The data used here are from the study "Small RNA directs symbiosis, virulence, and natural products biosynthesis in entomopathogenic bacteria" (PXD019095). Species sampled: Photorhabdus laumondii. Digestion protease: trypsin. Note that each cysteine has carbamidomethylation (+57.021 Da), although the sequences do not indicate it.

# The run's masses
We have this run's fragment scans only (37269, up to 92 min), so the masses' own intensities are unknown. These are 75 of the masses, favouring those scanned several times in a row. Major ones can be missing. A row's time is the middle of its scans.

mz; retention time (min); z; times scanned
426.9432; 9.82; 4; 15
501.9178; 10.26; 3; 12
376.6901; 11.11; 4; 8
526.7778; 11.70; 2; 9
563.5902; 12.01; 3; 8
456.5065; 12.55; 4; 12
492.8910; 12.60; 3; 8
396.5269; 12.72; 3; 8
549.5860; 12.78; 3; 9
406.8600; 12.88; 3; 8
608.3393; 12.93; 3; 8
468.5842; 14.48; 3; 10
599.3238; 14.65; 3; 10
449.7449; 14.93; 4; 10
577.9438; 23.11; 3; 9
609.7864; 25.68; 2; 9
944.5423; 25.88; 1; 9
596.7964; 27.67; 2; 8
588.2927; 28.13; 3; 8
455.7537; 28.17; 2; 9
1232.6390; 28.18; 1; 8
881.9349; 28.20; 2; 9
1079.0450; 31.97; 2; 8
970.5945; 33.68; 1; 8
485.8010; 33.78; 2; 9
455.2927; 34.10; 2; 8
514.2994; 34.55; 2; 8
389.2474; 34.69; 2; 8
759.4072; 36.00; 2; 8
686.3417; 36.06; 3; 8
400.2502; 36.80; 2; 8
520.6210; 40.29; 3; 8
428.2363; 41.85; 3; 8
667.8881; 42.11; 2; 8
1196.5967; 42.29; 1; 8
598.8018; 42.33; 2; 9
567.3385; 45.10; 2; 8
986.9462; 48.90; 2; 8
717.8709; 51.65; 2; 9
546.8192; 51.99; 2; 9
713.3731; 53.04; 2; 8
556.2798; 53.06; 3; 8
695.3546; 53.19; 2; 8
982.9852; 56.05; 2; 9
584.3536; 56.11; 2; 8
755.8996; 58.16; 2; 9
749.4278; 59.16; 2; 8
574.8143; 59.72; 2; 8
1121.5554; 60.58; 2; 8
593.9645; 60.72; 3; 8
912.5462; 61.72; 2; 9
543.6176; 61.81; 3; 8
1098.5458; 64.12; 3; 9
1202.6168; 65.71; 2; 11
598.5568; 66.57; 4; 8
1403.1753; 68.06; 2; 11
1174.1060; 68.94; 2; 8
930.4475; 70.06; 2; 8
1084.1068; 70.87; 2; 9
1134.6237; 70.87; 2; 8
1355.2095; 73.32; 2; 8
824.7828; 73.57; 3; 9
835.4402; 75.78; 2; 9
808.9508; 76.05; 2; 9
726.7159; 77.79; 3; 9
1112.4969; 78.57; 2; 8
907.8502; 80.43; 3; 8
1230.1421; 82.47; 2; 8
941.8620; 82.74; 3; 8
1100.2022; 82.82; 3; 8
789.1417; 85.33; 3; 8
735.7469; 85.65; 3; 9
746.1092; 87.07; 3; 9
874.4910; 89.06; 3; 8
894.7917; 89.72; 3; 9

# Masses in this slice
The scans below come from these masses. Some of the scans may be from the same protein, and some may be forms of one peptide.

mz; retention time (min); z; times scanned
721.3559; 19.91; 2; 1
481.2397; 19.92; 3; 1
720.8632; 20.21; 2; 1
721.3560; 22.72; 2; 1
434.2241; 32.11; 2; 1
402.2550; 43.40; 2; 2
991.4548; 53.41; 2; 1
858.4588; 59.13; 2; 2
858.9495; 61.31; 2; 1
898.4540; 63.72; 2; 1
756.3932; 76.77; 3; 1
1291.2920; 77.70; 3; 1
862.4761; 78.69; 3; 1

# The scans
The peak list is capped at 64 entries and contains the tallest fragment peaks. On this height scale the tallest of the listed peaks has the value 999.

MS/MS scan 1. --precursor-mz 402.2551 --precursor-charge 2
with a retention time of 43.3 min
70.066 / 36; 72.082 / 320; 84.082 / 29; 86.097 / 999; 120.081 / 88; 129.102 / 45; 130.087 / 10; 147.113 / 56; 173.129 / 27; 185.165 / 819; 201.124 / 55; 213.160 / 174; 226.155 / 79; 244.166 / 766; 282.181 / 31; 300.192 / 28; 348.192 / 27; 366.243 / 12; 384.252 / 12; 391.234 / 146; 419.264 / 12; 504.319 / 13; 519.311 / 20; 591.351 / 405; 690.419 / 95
Best candidate: LVSLFPK
Assignment confidence: confident
From: Arginine N-succinyltransferase (astA, Q7N2G8)
What each peak is: 70.066 [immonium P] | 72.082 [immonium V] | 84.082 [immonium K-17] | 86.097 [immonium L/I] | 120.081 [immonium F] | 129.102 [y1-18] | 130.087 [y1-17] | 147.113 [y1] | 173.129 [internal SL-28] | 185.165 [a2] | 201.124 [internal SL] | 213.160 [b2] | 226.155 [y2-18] | 244.166 [y2] | 282.181 [b3-18] | 300.192 [b3] | 348.192 [internal SLF] | 391.234 [y3] | 504.319 [y4] | 591.351 [y5] | 690.419 [y6]

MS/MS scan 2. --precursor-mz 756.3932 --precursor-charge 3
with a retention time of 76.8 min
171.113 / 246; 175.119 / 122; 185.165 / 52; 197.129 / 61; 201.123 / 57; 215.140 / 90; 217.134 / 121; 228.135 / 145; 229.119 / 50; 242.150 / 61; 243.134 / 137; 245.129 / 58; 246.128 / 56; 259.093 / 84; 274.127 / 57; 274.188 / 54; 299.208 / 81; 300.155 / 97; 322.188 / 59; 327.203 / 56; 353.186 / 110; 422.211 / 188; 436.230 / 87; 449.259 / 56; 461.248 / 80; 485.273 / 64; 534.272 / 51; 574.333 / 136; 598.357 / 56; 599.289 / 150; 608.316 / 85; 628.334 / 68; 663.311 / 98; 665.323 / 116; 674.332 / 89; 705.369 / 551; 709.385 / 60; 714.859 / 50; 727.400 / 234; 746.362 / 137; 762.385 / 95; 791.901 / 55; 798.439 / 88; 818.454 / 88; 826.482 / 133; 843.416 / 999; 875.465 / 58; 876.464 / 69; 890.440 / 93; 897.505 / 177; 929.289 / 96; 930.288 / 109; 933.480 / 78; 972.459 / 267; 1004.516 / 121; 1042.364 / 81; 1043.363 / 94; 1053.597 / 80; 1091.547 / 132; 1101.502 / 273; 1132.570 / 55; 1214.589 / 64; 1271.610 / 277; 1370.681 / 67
Best candidate: VAGVSAIEVAVGLEEPFYNFR
Assignment confidence: confident
From: Arginine N-succinyltransferase (astA, Q7N2G8)
What each peak is: 171.113 [b2] | 175.119 [y1] | 201.123 [internal EV-28] | 215.140 [internal IE-28] | 217.134 [internal PF-28] | 228.135 [b3] | 229.119 [internal EV] | 243.134 [internal IE] | 245.129 [internal PF] | 259.093 [internal EE] | 299.208 [a4] | 300.155 [internal EVA] | 322.188 [y2] | 327.203 [b4] | 422.211 [y6^2] | 436.230 [y3] | 485.273 [b6] | 598.357 [b7] | 599.289 [y4] | 709.385 [b8-18] | 727.400 [b8] | 746.362 [y5] | 762.385 [y13-17^2] | 843.416 [y6] | 897.505 [b10] | 972.459 [y7] | 1053.597 [b12] | 1101.502 [y8] | 1214.589 [y9] | 1271.610 [y10] | 1370.681 [y11]

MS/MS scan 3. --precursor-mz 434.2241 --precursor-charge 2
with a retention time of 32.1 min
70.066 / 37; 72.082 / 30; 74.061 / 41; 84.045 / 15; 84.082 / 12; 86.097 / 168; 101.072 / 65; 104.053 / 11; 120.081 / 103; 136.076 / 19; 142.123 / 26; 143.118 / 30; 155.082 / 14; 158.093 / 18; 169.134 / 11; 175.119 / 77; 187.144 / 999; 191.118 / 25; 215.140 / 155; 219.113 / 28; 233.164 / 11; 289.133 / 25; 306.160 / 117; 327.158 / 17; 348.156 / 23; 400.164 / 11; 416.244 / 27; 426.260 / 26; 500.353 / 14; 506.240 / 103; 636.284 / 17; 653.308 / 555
Best candidate: TIFAEMR
Assignment confidence: confident
From: Arginine N-succinyltransferase (astA, Q7N2G8)
What each peak is: 74.061 [a1] | 84.045 [immonium E-18] | 86.097 [immonium L/I] | 104.053 [immonium M] | 120.081 [immonium F] | 158.093 [y1-17] | 175.119 [y1] | 187.144 [a2] | 191.118 [internal FA-28] | 215.140 [b2] | 219.113 [internal FA] | 289.133 [y2-17] | 306.160 [y2] | 327.158 [y5^2] | 348.156 [internal FAE] | 506.240 [y4] | 636.284 [y5-17] | 653.308 [y5]

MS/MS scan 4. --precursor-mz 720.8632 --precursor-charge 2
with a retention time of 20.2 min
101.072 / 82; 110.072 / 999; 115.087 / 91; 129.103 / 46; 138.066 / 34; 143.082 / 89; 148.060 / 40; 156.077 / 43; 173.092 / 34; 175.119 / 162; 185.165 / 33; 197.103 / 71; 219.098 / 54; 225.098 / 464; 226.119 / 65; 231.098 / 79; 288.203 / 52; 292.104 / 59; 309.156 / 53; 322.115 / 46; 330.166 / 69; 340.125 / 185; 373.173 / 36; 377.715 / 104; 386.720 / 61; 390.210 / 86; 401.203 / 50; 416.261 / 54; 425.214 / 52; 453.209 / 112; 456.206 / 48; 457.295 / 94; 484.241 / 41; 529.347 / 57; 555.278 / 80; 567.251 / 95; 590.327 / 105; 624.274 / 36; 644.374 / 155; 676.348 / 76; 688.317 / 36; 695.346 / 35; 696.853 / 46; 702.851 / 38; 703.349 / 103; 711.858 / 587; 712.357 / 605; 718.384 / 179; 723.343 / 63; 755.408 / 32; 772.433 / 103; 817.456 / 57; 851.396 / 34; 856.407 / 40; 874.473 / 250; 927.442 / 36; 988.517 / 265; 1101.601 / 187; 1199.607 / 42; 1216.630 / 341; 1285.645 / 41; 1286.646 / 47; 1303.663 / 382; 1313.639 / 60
Best candidate: HSDLNGVQSLSQR
Assignment confidence: confident
From: Arginine N-succinyltransferase (astA, Q7N2G8)
What each peak is: 101.072 [immonium Q] | 110.072 [immonium H] | 175.119 [y1] | 197.103 [a2] | 225.098 [b2] | 322.115 [b3-18] | 340.125 [b3] | 390.210 [y3] | 425.214 [a4] | 453.209 [b4] | 567.251 [b5] | 590.327 [y5] | 624.274 [b6] | 695.346 [a7] | 711.858 [precursor-18^2] | 712.357 [precursor-17^2] | 718.384 [y6] | 723.343 [b7] | 817.456 [y7] | 851.396 [b8] | 874.473 [y8] | 988.517 [y9] | 1101.601 [y10] | 1199.607 [y11-17] | 1216.630 [y11] | 1285.645 [y12-18] | 1286.646 [y12-18 13C] | 1303.663 [y12]

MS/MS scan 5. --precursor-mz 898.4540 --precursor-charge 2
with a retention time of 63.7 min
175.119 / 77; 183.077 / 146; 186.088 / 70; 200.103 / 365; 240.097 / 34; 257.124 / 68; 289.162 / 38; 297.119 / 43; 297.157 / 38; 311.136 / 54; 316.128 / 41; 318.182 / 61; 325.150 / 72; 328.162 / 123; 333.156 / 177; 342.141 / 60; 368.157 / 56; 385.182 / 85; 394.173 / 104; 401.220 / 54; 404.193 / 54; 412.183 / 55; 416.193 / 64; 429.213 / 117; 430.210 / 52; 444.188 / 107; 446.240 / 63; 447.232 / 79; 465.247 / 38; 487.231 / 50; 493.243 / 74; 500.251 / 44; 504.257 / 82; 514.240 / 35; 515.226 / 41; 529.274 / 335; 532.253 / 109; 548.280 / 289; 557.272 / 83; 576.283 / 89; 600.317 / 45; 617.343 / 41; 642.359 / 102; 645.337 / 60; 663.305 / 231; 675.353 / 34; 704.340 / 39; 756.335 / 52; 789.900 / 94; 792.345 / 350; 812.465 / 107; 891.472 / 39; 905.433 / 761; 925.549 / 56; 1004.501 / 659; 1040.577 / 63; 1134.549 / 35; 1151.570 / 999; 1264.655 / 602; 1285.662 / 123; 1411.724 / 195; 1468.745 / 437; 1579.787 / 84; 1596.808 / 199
Best candidate: AQQGFLFVLEDTSANR
Assignment confidence: confident
From: Arginine N-succinyltransferase (astA, Q7N2G8)
What each peak is: 175.119 [y1] | 183.077 [b2-17] | 186.088 [internal QG] | 200.103 [b2] | 257.124 [internal QQ] | 289.162 [y2] | 311.136 [b3-17] | 318.182 [internal GFL] | 328.162 [b3] | 333.156 [internal QGF] | 368.157 [b4-17] | 385.182 [b4] | 446.240 [internal QGFL] | 447.232 [y4] | 465.247 [internal GFLF] | 504.257 [a5] | 514.240 [b5-18] | 515.226 [b5-17] | 532.253 [b5] | 548.280 [y5] | 576.283 [y10^2] | 617.343 [a6] | 645.337 [b6] | 663.305 [y6] | 789.900 [y14-18^2] | 792.345 [y7] | 891.472 [b8] | 905.433 [y8] | 1004.501 [y9] | 1134.549 [y10-17] | 1151.570 [y10] | 1264.655 [y11] | 1411.724 [y12] | 1468.745 [y13] | 1579.787 [y14-17] | 1596.808 [y14]

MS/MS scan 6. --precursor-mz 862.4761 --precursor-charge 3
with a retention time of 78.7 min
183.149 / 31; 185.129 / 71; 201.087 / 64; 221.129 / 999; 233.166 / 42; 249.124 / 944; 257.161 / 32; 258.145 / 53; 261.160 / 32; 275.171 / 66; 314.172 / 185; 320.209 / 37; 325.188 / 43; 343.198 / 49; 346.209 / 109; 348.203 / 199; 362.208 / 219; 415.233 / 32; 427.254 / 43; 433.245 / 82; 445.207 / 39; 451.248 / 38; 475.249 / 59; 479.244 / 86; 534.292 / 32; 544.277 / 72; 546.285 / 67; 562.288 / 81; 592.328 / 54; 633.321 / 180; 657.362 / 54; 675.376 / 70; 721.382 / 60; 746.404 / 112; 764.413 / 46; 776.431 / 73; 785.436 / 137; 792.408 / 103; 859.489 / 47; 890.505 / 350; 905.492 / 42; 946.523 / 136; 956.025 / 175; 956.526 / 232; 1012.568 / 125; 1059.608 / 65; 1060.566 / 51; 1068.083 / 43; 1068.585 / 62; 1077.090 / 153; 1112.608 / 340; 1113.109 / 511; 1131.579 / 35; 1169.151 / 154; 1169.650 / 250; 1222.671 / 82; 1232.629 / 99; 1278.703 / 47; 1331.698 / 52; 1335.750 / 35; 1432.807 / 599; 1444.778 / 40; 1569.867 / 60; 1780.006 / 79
Best candidate: TFIAELMPLHPIYISLLSAEAQK
Assignment confidence: confident
From: Arginine N-succinyltransferase (astA, Q7N2G8)
What each peak is: 185.129 [internal IA] | 201.087 [internal AE] | 221.129 [a2] | 233.166 [internal FI-28] | 249.124 [b2] | 257.161 [y2-18] | 258.145 [y2-17] | 261.160 [internal FI] | 275.171 [y2] | 314.172 [internal IAE] | 346.209 [y3] | 348.203 [internal PLH] | 362.208 [b3] | 415.233 [b4-18] | 427.254 [internal IAEL] | 433.245 [b4] | 445.207 [internal AELM] | 475.249 [y4] | 479.244 [internal MPLH] | 534.292 [a5] | 544.277 [b5-18] | 546.285 [y5] | 562.288 [b5] | 633.321 [y6] | 657.362 [b6-18] | 675.376 [b6] | 746.404 [y7] | 776.431 [y14-18^2] | 785.436 [y14^2] | 859.489 [y8] | 890.505 [y16^2] | 946.523 [y9] | 956.025 [y17^2] | 956.526 [y17^2 13C] | 1012.568 [y18^2] | 1059.608 [y10] | 1068.083 [y19-18^2] | 1068.585 [y19-17^2] | 1077.090 [y19^2] | 1112.608 [y20^2] | 1113.109 [y20^2 13C] | 1169.151 [y21^2] | 1169.650 [y21^2 13C] | 1222.671 [y11] | 1335.750 [y12] | 1432.807 [y13] | 1569.867 [y14] | 1780.006 [y16]
Another precursor seems to contribute: ITQLLNESLMLVTALNTHIGYDK (3+), giving 343.198 [b3] | 1131.579 [y10] | 1232.629 [y11] | 1331.698 [y12] | 1444.778 [y13]

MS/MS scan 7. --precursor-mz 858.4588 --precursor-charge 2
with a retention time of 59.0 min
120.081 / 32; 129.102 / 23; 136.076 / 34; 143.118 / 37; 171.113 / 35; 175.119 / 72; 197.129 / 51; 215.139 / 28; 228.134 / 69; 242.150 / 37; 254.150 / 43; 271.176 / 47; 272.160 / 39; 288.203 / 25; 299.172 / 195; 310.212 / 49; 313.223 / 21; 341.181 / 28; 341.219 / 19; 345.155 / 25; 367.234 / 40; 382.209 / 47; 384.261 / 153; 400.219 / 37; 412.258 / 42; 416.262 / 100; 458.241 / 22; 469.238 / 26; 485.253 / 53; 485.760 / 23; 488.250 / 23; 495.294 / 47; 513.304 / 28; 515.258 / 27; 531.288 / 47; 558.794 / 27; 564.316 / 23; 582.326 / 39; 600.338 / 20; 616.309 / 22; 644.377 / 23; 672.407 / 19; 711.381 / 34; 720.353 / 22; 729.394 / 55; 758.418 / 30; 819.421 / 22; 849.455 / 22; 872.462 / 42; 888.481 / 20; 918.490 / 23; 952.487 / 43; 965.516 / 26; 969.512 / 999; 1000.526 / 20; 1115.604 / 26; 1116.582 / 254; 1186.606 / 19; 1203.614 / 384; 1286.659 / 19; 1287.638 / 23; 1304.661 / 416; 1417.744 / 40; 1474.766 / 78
Best candidate: AGIGLTSFPNNLDQLR
Assignment confidence: confident
From: Arginine N-succinyltransferase (astA, Q7N2G8)
What each peak is: 120.081 [immonium F] | 143.118 [internal GI-28] | 171.113 [internal GI] | 175.119 [y1] | 197.129 [internal LT-18] | 215.139 [internal LT] | 228.134 [internal NL] | 242.150 [b3] | 254.150 [internal GLT-18] | 271.176 [y2-17] | 272.160 [internal GLT] | 288.203 [y2] | 299.172 [b4] | 341.219 [internal GIGL] | 384.261 [a5] | 412.258 [b5] | 416.262 [y3] | 495.294 [b6-18] | 513.304 [b6] | 531.288 [y4] | 558.794 [y9^2] | 582.326 [b7-18] | 600.338 [b7] | 644.377 [y5] | 729.394 [b8-18] | 758.418 [y6] | 849.455 [precursor-18^2] | 872.462 [y7] | 952.487 [y8-17] | 969.512 [y8] | 1116.582 [y9] | 1203.614 [y10] | 1286.659 [y11-18] | 1287.638 [y11-17] | 1304.661 [y11] | 1417.744 [y12] | 1474.766 [y13]

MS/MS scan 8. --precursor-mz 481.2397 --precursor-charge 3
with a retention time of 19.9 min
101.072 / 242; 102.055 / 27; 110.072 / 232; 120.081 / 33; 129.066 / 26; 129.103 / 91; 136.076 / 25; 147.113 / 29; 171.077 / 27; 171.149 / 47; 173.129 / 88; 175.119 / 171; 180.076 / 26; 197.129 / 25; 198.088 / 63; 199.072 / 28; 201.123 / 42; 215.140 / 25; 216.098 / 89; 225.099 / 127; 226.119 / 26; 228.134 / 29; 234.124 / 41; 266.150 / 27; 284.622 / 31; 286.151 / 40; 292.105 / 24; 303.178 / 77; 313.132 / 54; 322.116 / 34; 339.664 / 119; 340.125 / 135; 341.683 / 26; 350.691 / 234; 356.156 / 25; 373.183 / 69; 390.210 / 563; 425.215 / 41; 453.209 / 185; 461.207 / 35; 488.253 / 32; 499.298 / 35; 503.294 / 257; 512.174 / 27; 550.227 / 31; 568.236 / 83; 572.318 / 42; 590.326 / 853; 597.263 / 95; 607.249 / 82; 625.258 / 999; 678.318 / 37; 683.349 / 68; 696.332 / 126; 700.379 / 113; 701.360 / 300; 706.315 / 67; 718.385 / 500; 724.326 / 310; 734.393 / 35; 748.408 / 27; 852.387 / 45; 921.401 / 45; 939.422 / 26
Relative to scan 4, this peptide measures about 0.99 Da heavier. The peaks in common include scan 4's b2, b3, b4, y1, y3, y5 and y6. Moved by the same mass: scan 4's b5 to 568.236, b6 to 625.258, b7 to 724.326, b8 to 852.387.
Best candidate: HSDLN(+0.98)GVQSLSQR
Assignment confidence: confident
From: Arginine N-succinyltransferase (astA, Q7N2G8)
What each peak is: 101.072 [immonium Q] | 110.072 [immonium H] | 173.129 [internal SL-28] | 175.119 [y1] | 198.088 [internal QS-18] | 201.123 [internal SL] | 216.098 [internal QS] | 225.099 [b2] | 228.134 [internal VQ] | 284.622 [b5^2] | 286.151 [y2-17] | 303.178 [y2] | 313.132 [b6^2] | 322.116 [b3-18] | 340.125 [b3] | 350.691 [y6-18^2] | 373.183 [y3-17] | 390.210 [y3] | 425.215 [a4] | 453.209 [b4] | 461.207 [b9-18^2] | 503.294 [y4] | 550.227 [b5-18] | 568.236 [b5] | 572.318 [y5-18] | 590.326 [y5] | 597.263 [a6] | 607.249 [b6-18] | 625.258 [b6] | 696.332 [a7] | 700.379 [y6-18] | 701.360 [y6-17] | 706.315 [b7-18] | 718.385 [y6] | 724.326 [b7] | 852.387 [b8] | 921.401 [b9-18] | 939.422 [b9]

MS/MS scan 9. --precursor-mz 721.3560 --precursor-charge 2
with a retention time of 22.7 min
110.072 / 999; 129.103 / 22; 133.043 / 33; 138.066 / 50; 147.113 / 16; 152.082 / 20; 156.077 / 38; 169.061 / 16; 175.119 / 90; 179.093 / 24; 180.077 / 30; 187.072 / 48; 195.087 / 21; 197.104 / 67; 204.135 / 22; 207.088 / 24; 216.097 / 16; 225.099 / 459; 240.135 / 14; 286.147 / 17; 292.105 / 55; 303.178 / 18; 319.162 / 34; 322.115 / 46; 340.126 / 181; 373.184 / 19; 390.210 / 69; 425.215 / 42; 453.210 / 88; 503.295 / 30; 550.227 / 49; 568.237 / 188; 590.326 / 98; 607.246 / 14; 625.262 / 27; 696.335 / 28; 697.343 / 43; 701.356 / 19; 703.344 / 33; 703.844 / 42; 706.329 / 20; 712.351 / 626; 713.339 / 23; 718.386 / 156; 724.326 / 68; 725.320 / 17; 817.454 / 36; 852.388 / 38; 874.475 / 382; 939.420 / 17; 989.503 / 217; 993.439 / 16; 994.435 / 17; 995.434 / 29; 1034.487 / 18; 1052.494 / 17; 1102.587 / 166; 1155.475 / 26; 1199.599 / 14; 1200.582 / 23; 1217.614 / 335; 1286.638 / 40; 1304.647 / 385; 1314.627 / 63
Same neutral mass as scan 8, at another charge, but 3 min later. The peaks in common include scan 8's b8, b9, y1, y2, y3, y4, y5 and y6.
Best candidate: HSDLN(+0.98)GVQSLSQR
Assignment confidence: confident
From: Arginine N-succinyltransferase (astA, Q7N2G8)
What each peak is: 110.072 [immonium H] | 175.119 [y1] | 197.104 [a2] | 207.088 [b2-18] | 216.097 [internal QS] | 225.099 [b2] | 303.178 [y2] | 322.115 [b3-18] | 340.126 [b3] | 373.184 [y3-17] | 390.210 [y3] | 425.215 [a4] | 453.210 [b4] | 503.295 [y4] | 550.227 [b5-18] | 568.237 [b5] | 590.326 [y5] | 607.246 [b6-18] | 625.262 [b6] | 696.335 [a7] | 701.356 [y6-17] | 712.351 [precursor-18^2] | 718.386 [y6] | 724.326 [b7] | 725.320 [b7 13C] | 817.454 [y7] | 852.388 [b8] | 874.475 [y8] | 939.420 [b9] | 989.503 [y9] | 1034.487 [b10-18] | 1052.494 [b10] | 1102.587 [y10] | 1199.599 [y11-18] | 1200.582 [y11-17] | 1217.614 [y11] | 1286.638 [y12-18] | 1304.647 [y12]

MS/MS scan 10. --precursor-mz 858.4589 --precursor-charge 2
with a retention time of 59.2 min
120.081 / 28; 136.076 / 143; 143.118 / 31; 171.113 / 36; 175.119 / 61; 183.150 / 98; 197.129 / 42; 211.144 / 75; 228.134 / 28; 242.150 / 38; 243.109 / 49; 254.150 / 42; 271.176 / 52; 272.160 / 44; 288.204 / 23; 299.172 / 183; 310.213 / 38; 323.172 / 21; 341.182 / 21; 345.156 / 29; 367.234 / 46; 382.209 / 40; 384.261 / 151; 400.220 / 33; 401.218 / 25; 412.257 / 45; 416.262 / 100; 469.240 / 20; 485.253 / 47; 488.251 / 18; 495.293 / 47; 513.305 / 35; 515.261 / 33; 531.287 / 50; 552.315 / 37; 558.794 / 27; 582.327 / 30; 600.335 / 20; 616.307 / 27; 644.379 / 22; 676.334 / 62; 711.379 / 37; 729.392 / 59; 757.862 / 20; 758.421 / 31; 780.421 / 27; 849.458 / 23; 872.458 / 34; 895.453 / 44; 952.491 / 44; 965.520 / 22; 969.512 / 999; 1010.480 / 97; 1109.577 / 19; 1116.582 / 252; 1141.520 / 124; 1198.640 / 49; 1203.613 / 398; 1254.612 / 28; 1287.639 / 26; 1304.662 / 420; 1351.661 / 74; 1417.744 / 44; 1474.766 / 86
The same precursor as scan 7 and at about the same time. Recurring here: scan 7's y7, y8, y9, y9^2, y10, y11, y12 and y13.
Best candidate: AGIGLTSFPNNLDQLR
Assignment confidence: confident
From: Arginine N-succinyltransferase (astA, Q7N2G8)
What each peak is: 120.081 [immonium F] | 143.118 [internal GI-28] | 171.113 [internal GI] | 175.119 [y1] | 228.134 [internal NL] | 242.150 [b3] | 254.150 [internal GLT-18] | 271.176 [y2-17] | 272.160 [internal GLT] | 288.204 [y2] | 299.172 [b4] | 384.261 [a5] | 412.257 [b5] | 416.262 [y3] | 495.293 [b6-18] | 513.305 [b6] | 531.287 [y4] | 558.794 [y9^2] | 582.327 [b7-18] | 600.335 [b7] | 644.379 [y5] | 729.392 [b8-18] | 758.421 [y6] | 849.458 [precursor-18^2] | 872.458 [y7] | 952.491 [y8-17] | 969.512 [y8] | 1116.582 [y9] | 1203.613 [y10] | 1287.639 [y11-17] | 1304.662 [y11] | 1417.744 [y12] | 1474.766 [y13]
Another precursor seems to contribute: LSYPIMDDLDIYTR (2+), giving 552.315 [y4] | 780.421 [y6] | 895.453 [y7] | 1010.480 [y8] | 1141.520 [y9] | 1254.612 [y10] | 1351.661 [y11]

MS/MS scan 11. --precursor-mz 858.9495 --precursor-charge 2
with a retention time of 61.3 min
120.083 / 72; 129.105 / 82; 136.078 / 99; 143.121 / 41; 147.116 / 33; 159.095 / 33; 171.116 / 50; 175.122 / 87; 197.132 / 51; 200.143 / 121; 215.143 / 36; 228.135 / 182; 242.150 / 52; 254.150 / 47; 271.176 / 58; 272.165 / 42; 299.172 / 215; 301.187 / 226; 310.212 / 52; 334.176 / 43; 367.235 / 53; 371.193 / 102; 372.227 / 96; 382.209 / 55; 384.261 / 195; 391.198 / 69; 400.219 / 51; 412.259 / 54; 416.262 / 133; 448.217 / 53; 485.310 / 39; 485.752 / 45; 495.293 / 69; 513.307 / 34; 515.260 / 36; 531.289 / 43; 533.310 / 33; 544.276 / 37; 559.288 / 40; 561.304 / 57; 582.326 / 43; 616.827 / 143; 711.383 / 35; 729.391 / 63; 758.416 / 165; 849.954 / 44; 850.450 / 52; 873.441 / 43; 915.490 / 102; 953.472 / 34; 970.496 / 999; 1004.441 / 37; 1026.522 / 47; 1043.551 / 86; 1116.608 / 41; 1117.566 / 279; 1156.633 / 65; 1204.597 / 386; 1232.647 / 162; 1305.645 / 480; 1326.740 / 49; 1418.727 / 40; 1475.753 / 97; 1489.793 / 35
Compared with scan 10, the neutral mass is about 0.98 Da heavier. The peaks in common include scan 10's b3, b4, b5, b6, y3, y4 and y6. Shifted by that mass, divided by the ion's charge: scan 10's y7 to 873.441, y8 to 970.496, y9 to 1117.566, y9^2 to 559.288, y10 to 1204.597.
Best candidate: AGIGLTSFPN(+0.98)NLDQLR
Assignment confidence: fairly confident
From: Arginine N-succinyltransferase (astA, Q7N2G8)
What each peak is: 120.083 [immonium F] | 143.121 [internal GI-28] | 171.116 [internal GI] | 197.132 [internal LT-18] | 200.143 [internal NL-28] | 215.143 [internal LT] | 228.135 [internal NL] | 242.150 [b3] | 254.150 [internal GLT-18] | 271.176 [y2-17] | 272.165 [internal GLT] | 299.172 [b4] | 384.261 [a5] | 412.259 [b5] | 416.262 [y3] | 485.310 [a6] | 485.752 [y8^2] | 495.293 [b6-18] | 513.307 [b6] | 531.289 [y4] | 559.288 [y9^2] | 582.326 [b7-18] | 729.391 [b8-18] | 758.416 [y6] | 873.441 [y7] | 953.472 [y8-17] | 970.496 [y8] | 1117.566 [y9] | 1204.597 [y10] | 1305.645 [y11] | 1418.727 [y12] | 1475.753 [y13]

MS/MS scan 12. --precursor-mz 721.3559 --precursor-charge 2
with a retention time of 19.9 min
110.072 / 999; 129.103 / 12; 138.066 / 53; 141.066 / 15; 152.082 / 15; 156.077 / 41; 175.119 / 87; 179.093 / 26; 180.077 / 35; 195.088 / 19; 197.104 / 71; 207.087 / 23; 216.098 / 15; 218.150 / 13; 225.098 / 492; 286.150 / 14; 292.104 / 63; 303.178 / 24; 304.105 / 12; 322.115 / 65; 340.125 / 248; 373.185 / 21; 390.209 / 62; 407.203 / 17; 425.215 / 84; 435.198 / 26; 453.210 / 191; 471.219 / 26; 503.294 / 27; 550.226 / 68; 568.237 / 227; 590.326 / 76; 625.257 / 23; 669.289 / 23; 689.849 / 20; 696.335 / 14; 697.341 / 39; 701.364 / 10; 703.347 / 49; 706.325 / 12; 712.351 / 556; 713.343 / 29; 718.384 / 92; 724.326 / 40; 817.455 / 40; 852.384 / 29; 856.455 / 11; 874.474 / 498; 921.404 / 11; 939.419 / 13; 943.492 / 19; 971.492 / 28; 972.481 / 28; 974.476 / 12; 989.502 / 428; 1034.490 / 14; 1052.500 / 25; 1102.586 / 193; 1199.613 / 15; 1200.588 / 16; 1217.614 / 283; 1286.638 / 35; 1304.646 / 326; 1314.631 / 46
The same neutral mass as scan 8, at another charge and at about the same time. The peaks in common include that scan's b8, b9, y1, y2, y3, y4, y5 and y6.
Best candidate: HSDLN(+0.98)GVQSLSQR
Assignment confidence: confident
From: Arginine N-succinyltransferase (astA, Q7N2G8)
What each peak is: 110.072 [immonium H] | 175.119 [y1] | 197.104 [a2] | 207.087 [b2-18] | 216.098 [internal QS] | 225.098 [b2] | 286.150 [y2-17] | 303.178 [y2] | 322.115 [b3-18] | 340.125 [b3] | 373.185 [y3-17] | 390.209 [y3] | 425.215 [a4] | 435.198 [b4-18] | 453.210 [b4] | 503.294 [y4] | 550.226 [b5-18] | 568.237 [b5] | 590.326 [y5] | 625.257 [b6] | 696.335 [a7] | 701.364 [y6-17] | 712.351 [precursor-18^2] | 718.384 [y6] | 724.326 [b7] | 817.455 [y7] | 852.384 [b8] | 874.474 [y8] | 921.404 [b9-18] | 939.419 [b9] | 971.492 [y9-18] | 972.481 [y9-17] | 989.502 [y9] | 1034.490 [b10-18] | 1052.500 [b10] | 1102.586 [y10] | 1199.613 [y11-18] | 1200.588 [y11-17] | 1217.614 [y11] | 1286.638 [y12-18] | 1304.646 [y12]

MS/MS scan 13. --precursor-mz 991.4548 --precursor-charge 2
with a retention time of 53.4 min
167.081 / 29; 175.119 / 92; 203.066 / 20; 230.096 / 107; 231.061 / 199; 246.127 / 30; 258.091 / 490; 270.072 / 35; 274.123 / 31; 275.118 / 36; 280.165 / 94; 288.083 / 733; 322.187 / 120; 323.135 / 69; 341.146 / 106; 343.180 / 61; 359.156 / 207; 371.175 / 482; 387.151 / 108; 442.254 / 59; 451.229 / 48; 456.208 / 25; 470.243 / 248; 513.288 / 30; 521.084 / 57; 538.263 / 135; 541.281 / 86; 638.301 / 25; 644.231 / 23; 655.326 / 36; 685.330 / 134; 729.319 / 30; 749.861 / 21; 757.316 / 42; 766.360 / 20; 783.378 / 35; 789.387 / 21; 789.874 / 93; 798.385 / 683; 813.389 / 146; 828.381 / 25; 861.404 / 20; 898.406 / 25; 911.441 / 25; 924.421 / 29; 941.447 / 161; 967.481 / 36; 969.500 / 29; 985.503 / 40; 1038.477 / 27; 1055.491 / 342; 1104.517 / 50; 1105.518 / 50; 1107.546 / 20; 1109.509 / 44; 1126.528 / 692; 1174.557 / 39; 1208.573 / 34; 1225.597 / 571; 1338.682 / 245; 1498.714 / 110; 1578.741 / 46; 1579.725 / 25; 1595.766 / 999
Best candidate: DDGVPCIVANQQFSEFR
Assignment confidence: confident
From: Arginine N-succinyltransferase (astA, Q7N2G8)
What each peak is: 175.119 [y1] | 203.066 [a2] | 230.096 [internal PC-28] | 231.061 [b2] | 246.127 [internal CI-28] | 258.091 [internal PC] | 270.072 [b3-18] | 274.123 [internal CI] | 288.083 [b3] | 322.187 [y2] | 359.156 [a4] | 371.175 [internal PCI] | 387.151 [b4] | 451.229 [y3] | 470.243 [internal VPCI] | 538.263 [y4] | 541.281 [internal PCIVA] | 644.231 [b6] | 655.326 [internal PCIVAN] | 685.330 [y5] | 729.319 [a7] | 749.861 [y12^2] | 757.316 [b7] | 789.387 [y13-18^2] | 789.874 [y13-17^2] | 798.385 [y13^2] | 813.389 [y6] | 924.421 [y7-17] | 941.447 [y7] | 1055.491 [y8] | 1109.509 [y9-17] | 1126.528 [y9] | 1208.573 [y10-17] | 1225.597 [y10] | 1338.682 [y11] | 1498.714 [y12] | 1578.741 [y13-17] | 1579.725 [y13-17 13C] | 1595.766 [y13]

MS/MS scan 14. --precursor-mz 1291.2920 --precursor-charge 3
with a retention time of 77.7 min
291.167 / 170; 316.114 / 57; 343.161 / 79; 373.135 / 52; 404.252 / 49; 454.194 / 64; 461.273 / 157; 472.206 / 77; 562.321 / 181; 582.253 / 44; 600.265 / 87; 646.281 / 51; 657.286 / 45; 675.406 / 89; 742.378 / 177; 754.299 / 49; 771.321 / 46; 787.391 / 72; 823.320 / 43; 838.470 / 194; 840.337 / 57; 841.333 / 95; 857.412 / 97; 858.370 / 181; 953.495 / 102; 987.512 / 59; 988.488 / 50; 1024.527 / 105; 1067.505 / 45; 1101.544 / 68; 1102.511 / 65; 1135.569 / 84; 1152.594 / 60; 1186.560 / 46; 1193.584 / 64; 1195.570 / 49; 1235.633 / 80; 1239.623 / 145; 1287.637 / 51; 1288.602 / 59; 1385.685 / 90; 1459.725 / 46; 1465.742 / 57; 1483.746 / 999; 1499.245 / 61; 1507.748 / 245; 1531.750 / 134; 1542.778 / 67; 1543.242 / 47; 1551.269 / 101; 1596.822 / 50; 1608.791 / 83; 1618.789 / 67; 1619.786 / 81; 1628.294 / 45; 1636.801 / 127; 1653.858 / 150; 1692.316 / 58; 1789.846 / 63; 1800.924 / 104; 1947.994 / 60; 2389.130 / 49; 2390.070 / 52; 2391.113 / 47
Best candidate: GVADEQGNSPFWNSLGQHFFGIPFSQADYLTGIGSK
Assignment confidence: fairly confident
From: Arginine N-succinyltransferase (astA, Q7N2G8)
What each peak is: 291.167 [y3] | 316.114 [internal ADE] | 343.161 [b4] | 373.135 [internal DEQ] | 404.252 [y4] | 454.194 [b5-18] | 461.273 [y5] | 472.206 [b5] | 562.321 [y6] | 582.253 [b6-18] | 600.265 [b6] | 646.281 [internal PFSQAD] | 657.286 [b7] | 675.406 [y7] | 742.378 [y14^2] | 754.299 [b8-17] | 838.470 [y8] | 841.333 [b9-17] | 858.370 [b9] | 953.495 [y9] | 1024.527 [y10] | 1135.569 [y21^2] | 1152.594 [y11] | 1235.633 [y23^2] | 1239.623 [y12] | 1385.685 [y25^2] | 1465.742 [y14-18] | 1483.746 [y14] | 1499.245 [y27-17^2] | 1507.748 [y27^2] | 1551.269 [y28^2] | 1596.822 [y15] | 1628.294 [y30-17^2] | 1636.801 [y30^2] | 1653.858 [y16] | 1692.316 [y31-17^2] | 1800.924 [y17] | 1947.994 [y18]

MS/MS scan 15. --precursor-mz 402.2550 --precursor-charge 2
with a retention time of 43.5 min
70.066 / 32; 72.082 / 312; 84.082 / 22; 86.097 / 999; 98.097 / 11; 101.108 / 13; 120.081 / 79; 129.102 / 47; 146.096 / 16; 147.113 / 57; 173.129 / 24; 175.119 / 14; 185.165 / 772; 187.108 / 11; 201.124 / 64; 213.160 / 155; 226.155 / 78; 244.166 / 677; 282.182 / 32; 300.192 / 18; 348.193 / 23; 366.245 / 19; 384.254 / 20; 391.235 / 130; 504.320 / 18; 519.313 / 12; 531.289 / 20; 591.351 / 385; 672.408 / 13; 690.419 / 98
The same precursor as scan 1 and at about the same time. Shared peaks include that scan's b2, b3, y1, y2, y3, y4, y5 and y6.
Best candidate: LVSLFPK
Assignment confidence: confident
From: Arginine N-succinyltransferase (astA, Q7N2G8)
What each peak is: 70.066 [immonium P] | 72.082 [immonium V] | 84.082 [immonium K-17] | 86.097 [immonium L/I] | 101.108 [immonium K] | 120.081 [immonium F] | 129.102 [y1-18] | 147.113 [y1] | 173.129 [internal SL-28] | 185.165 [a2] | 187.108 [internal VS] | 201.124 [internal SL] | 213.160 [b2] | 226.155 [y2-18] | 244.166 [y2] | 282.182 [b3-18] | 300.192 [b3] | 348.193 [internal SLF] | 391.235 [y3] | 504.320 [y4] | 591.351 [y5] | 672.408 [y6-18] | 690.419 [y6]

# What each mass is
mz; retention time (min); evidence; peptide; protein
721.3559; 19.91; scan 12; HSDLN(+0.98)GVQSLSQR; astA
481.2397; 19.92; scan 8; HSDLN(+0.98)GVQSLSQR; astA
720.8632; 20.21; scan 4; HSDLNGVQSLSQR; astA
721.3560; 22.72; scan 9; HSDLN(+0.98)GVQSLSQR; astA
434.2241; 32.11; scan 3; TIFAEMR; astA
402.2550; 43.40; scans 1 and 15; LVSLFPK; astA
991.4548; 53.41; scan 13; DDGVPCIVANQQFSEFR; astA
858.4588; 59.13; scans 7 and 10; AGIGLTSFPNNLDQLR; astA
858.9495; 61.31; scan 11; AGIGLTSFPN(+0.98)NLDQLR; astA
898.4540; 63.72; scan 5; AQQGFLFVLEDTSANR; astA
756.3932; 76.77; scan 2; VAGVSAIEVAVGLEEPFYNFR; astA
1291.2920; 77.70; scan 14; GVADEQGNSPFWNSLGQHFFGIPFSQADYLTGIGSK; astA
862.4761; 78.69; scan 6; TFIAELMPLHPIYISLLSAEAQK; astA

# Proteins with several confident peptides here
- Scans 1, 2, 3, 4, 5, 6, 7, 8, 9, 10, 11, 12, 13, 14 and 15: 9 peptides of Arginine N-succinyltransferase (astA, Q7N2G8). These scans cover residues 9-37, 54-90, 158-223, 286-302 and 335-341 of its 343 residues.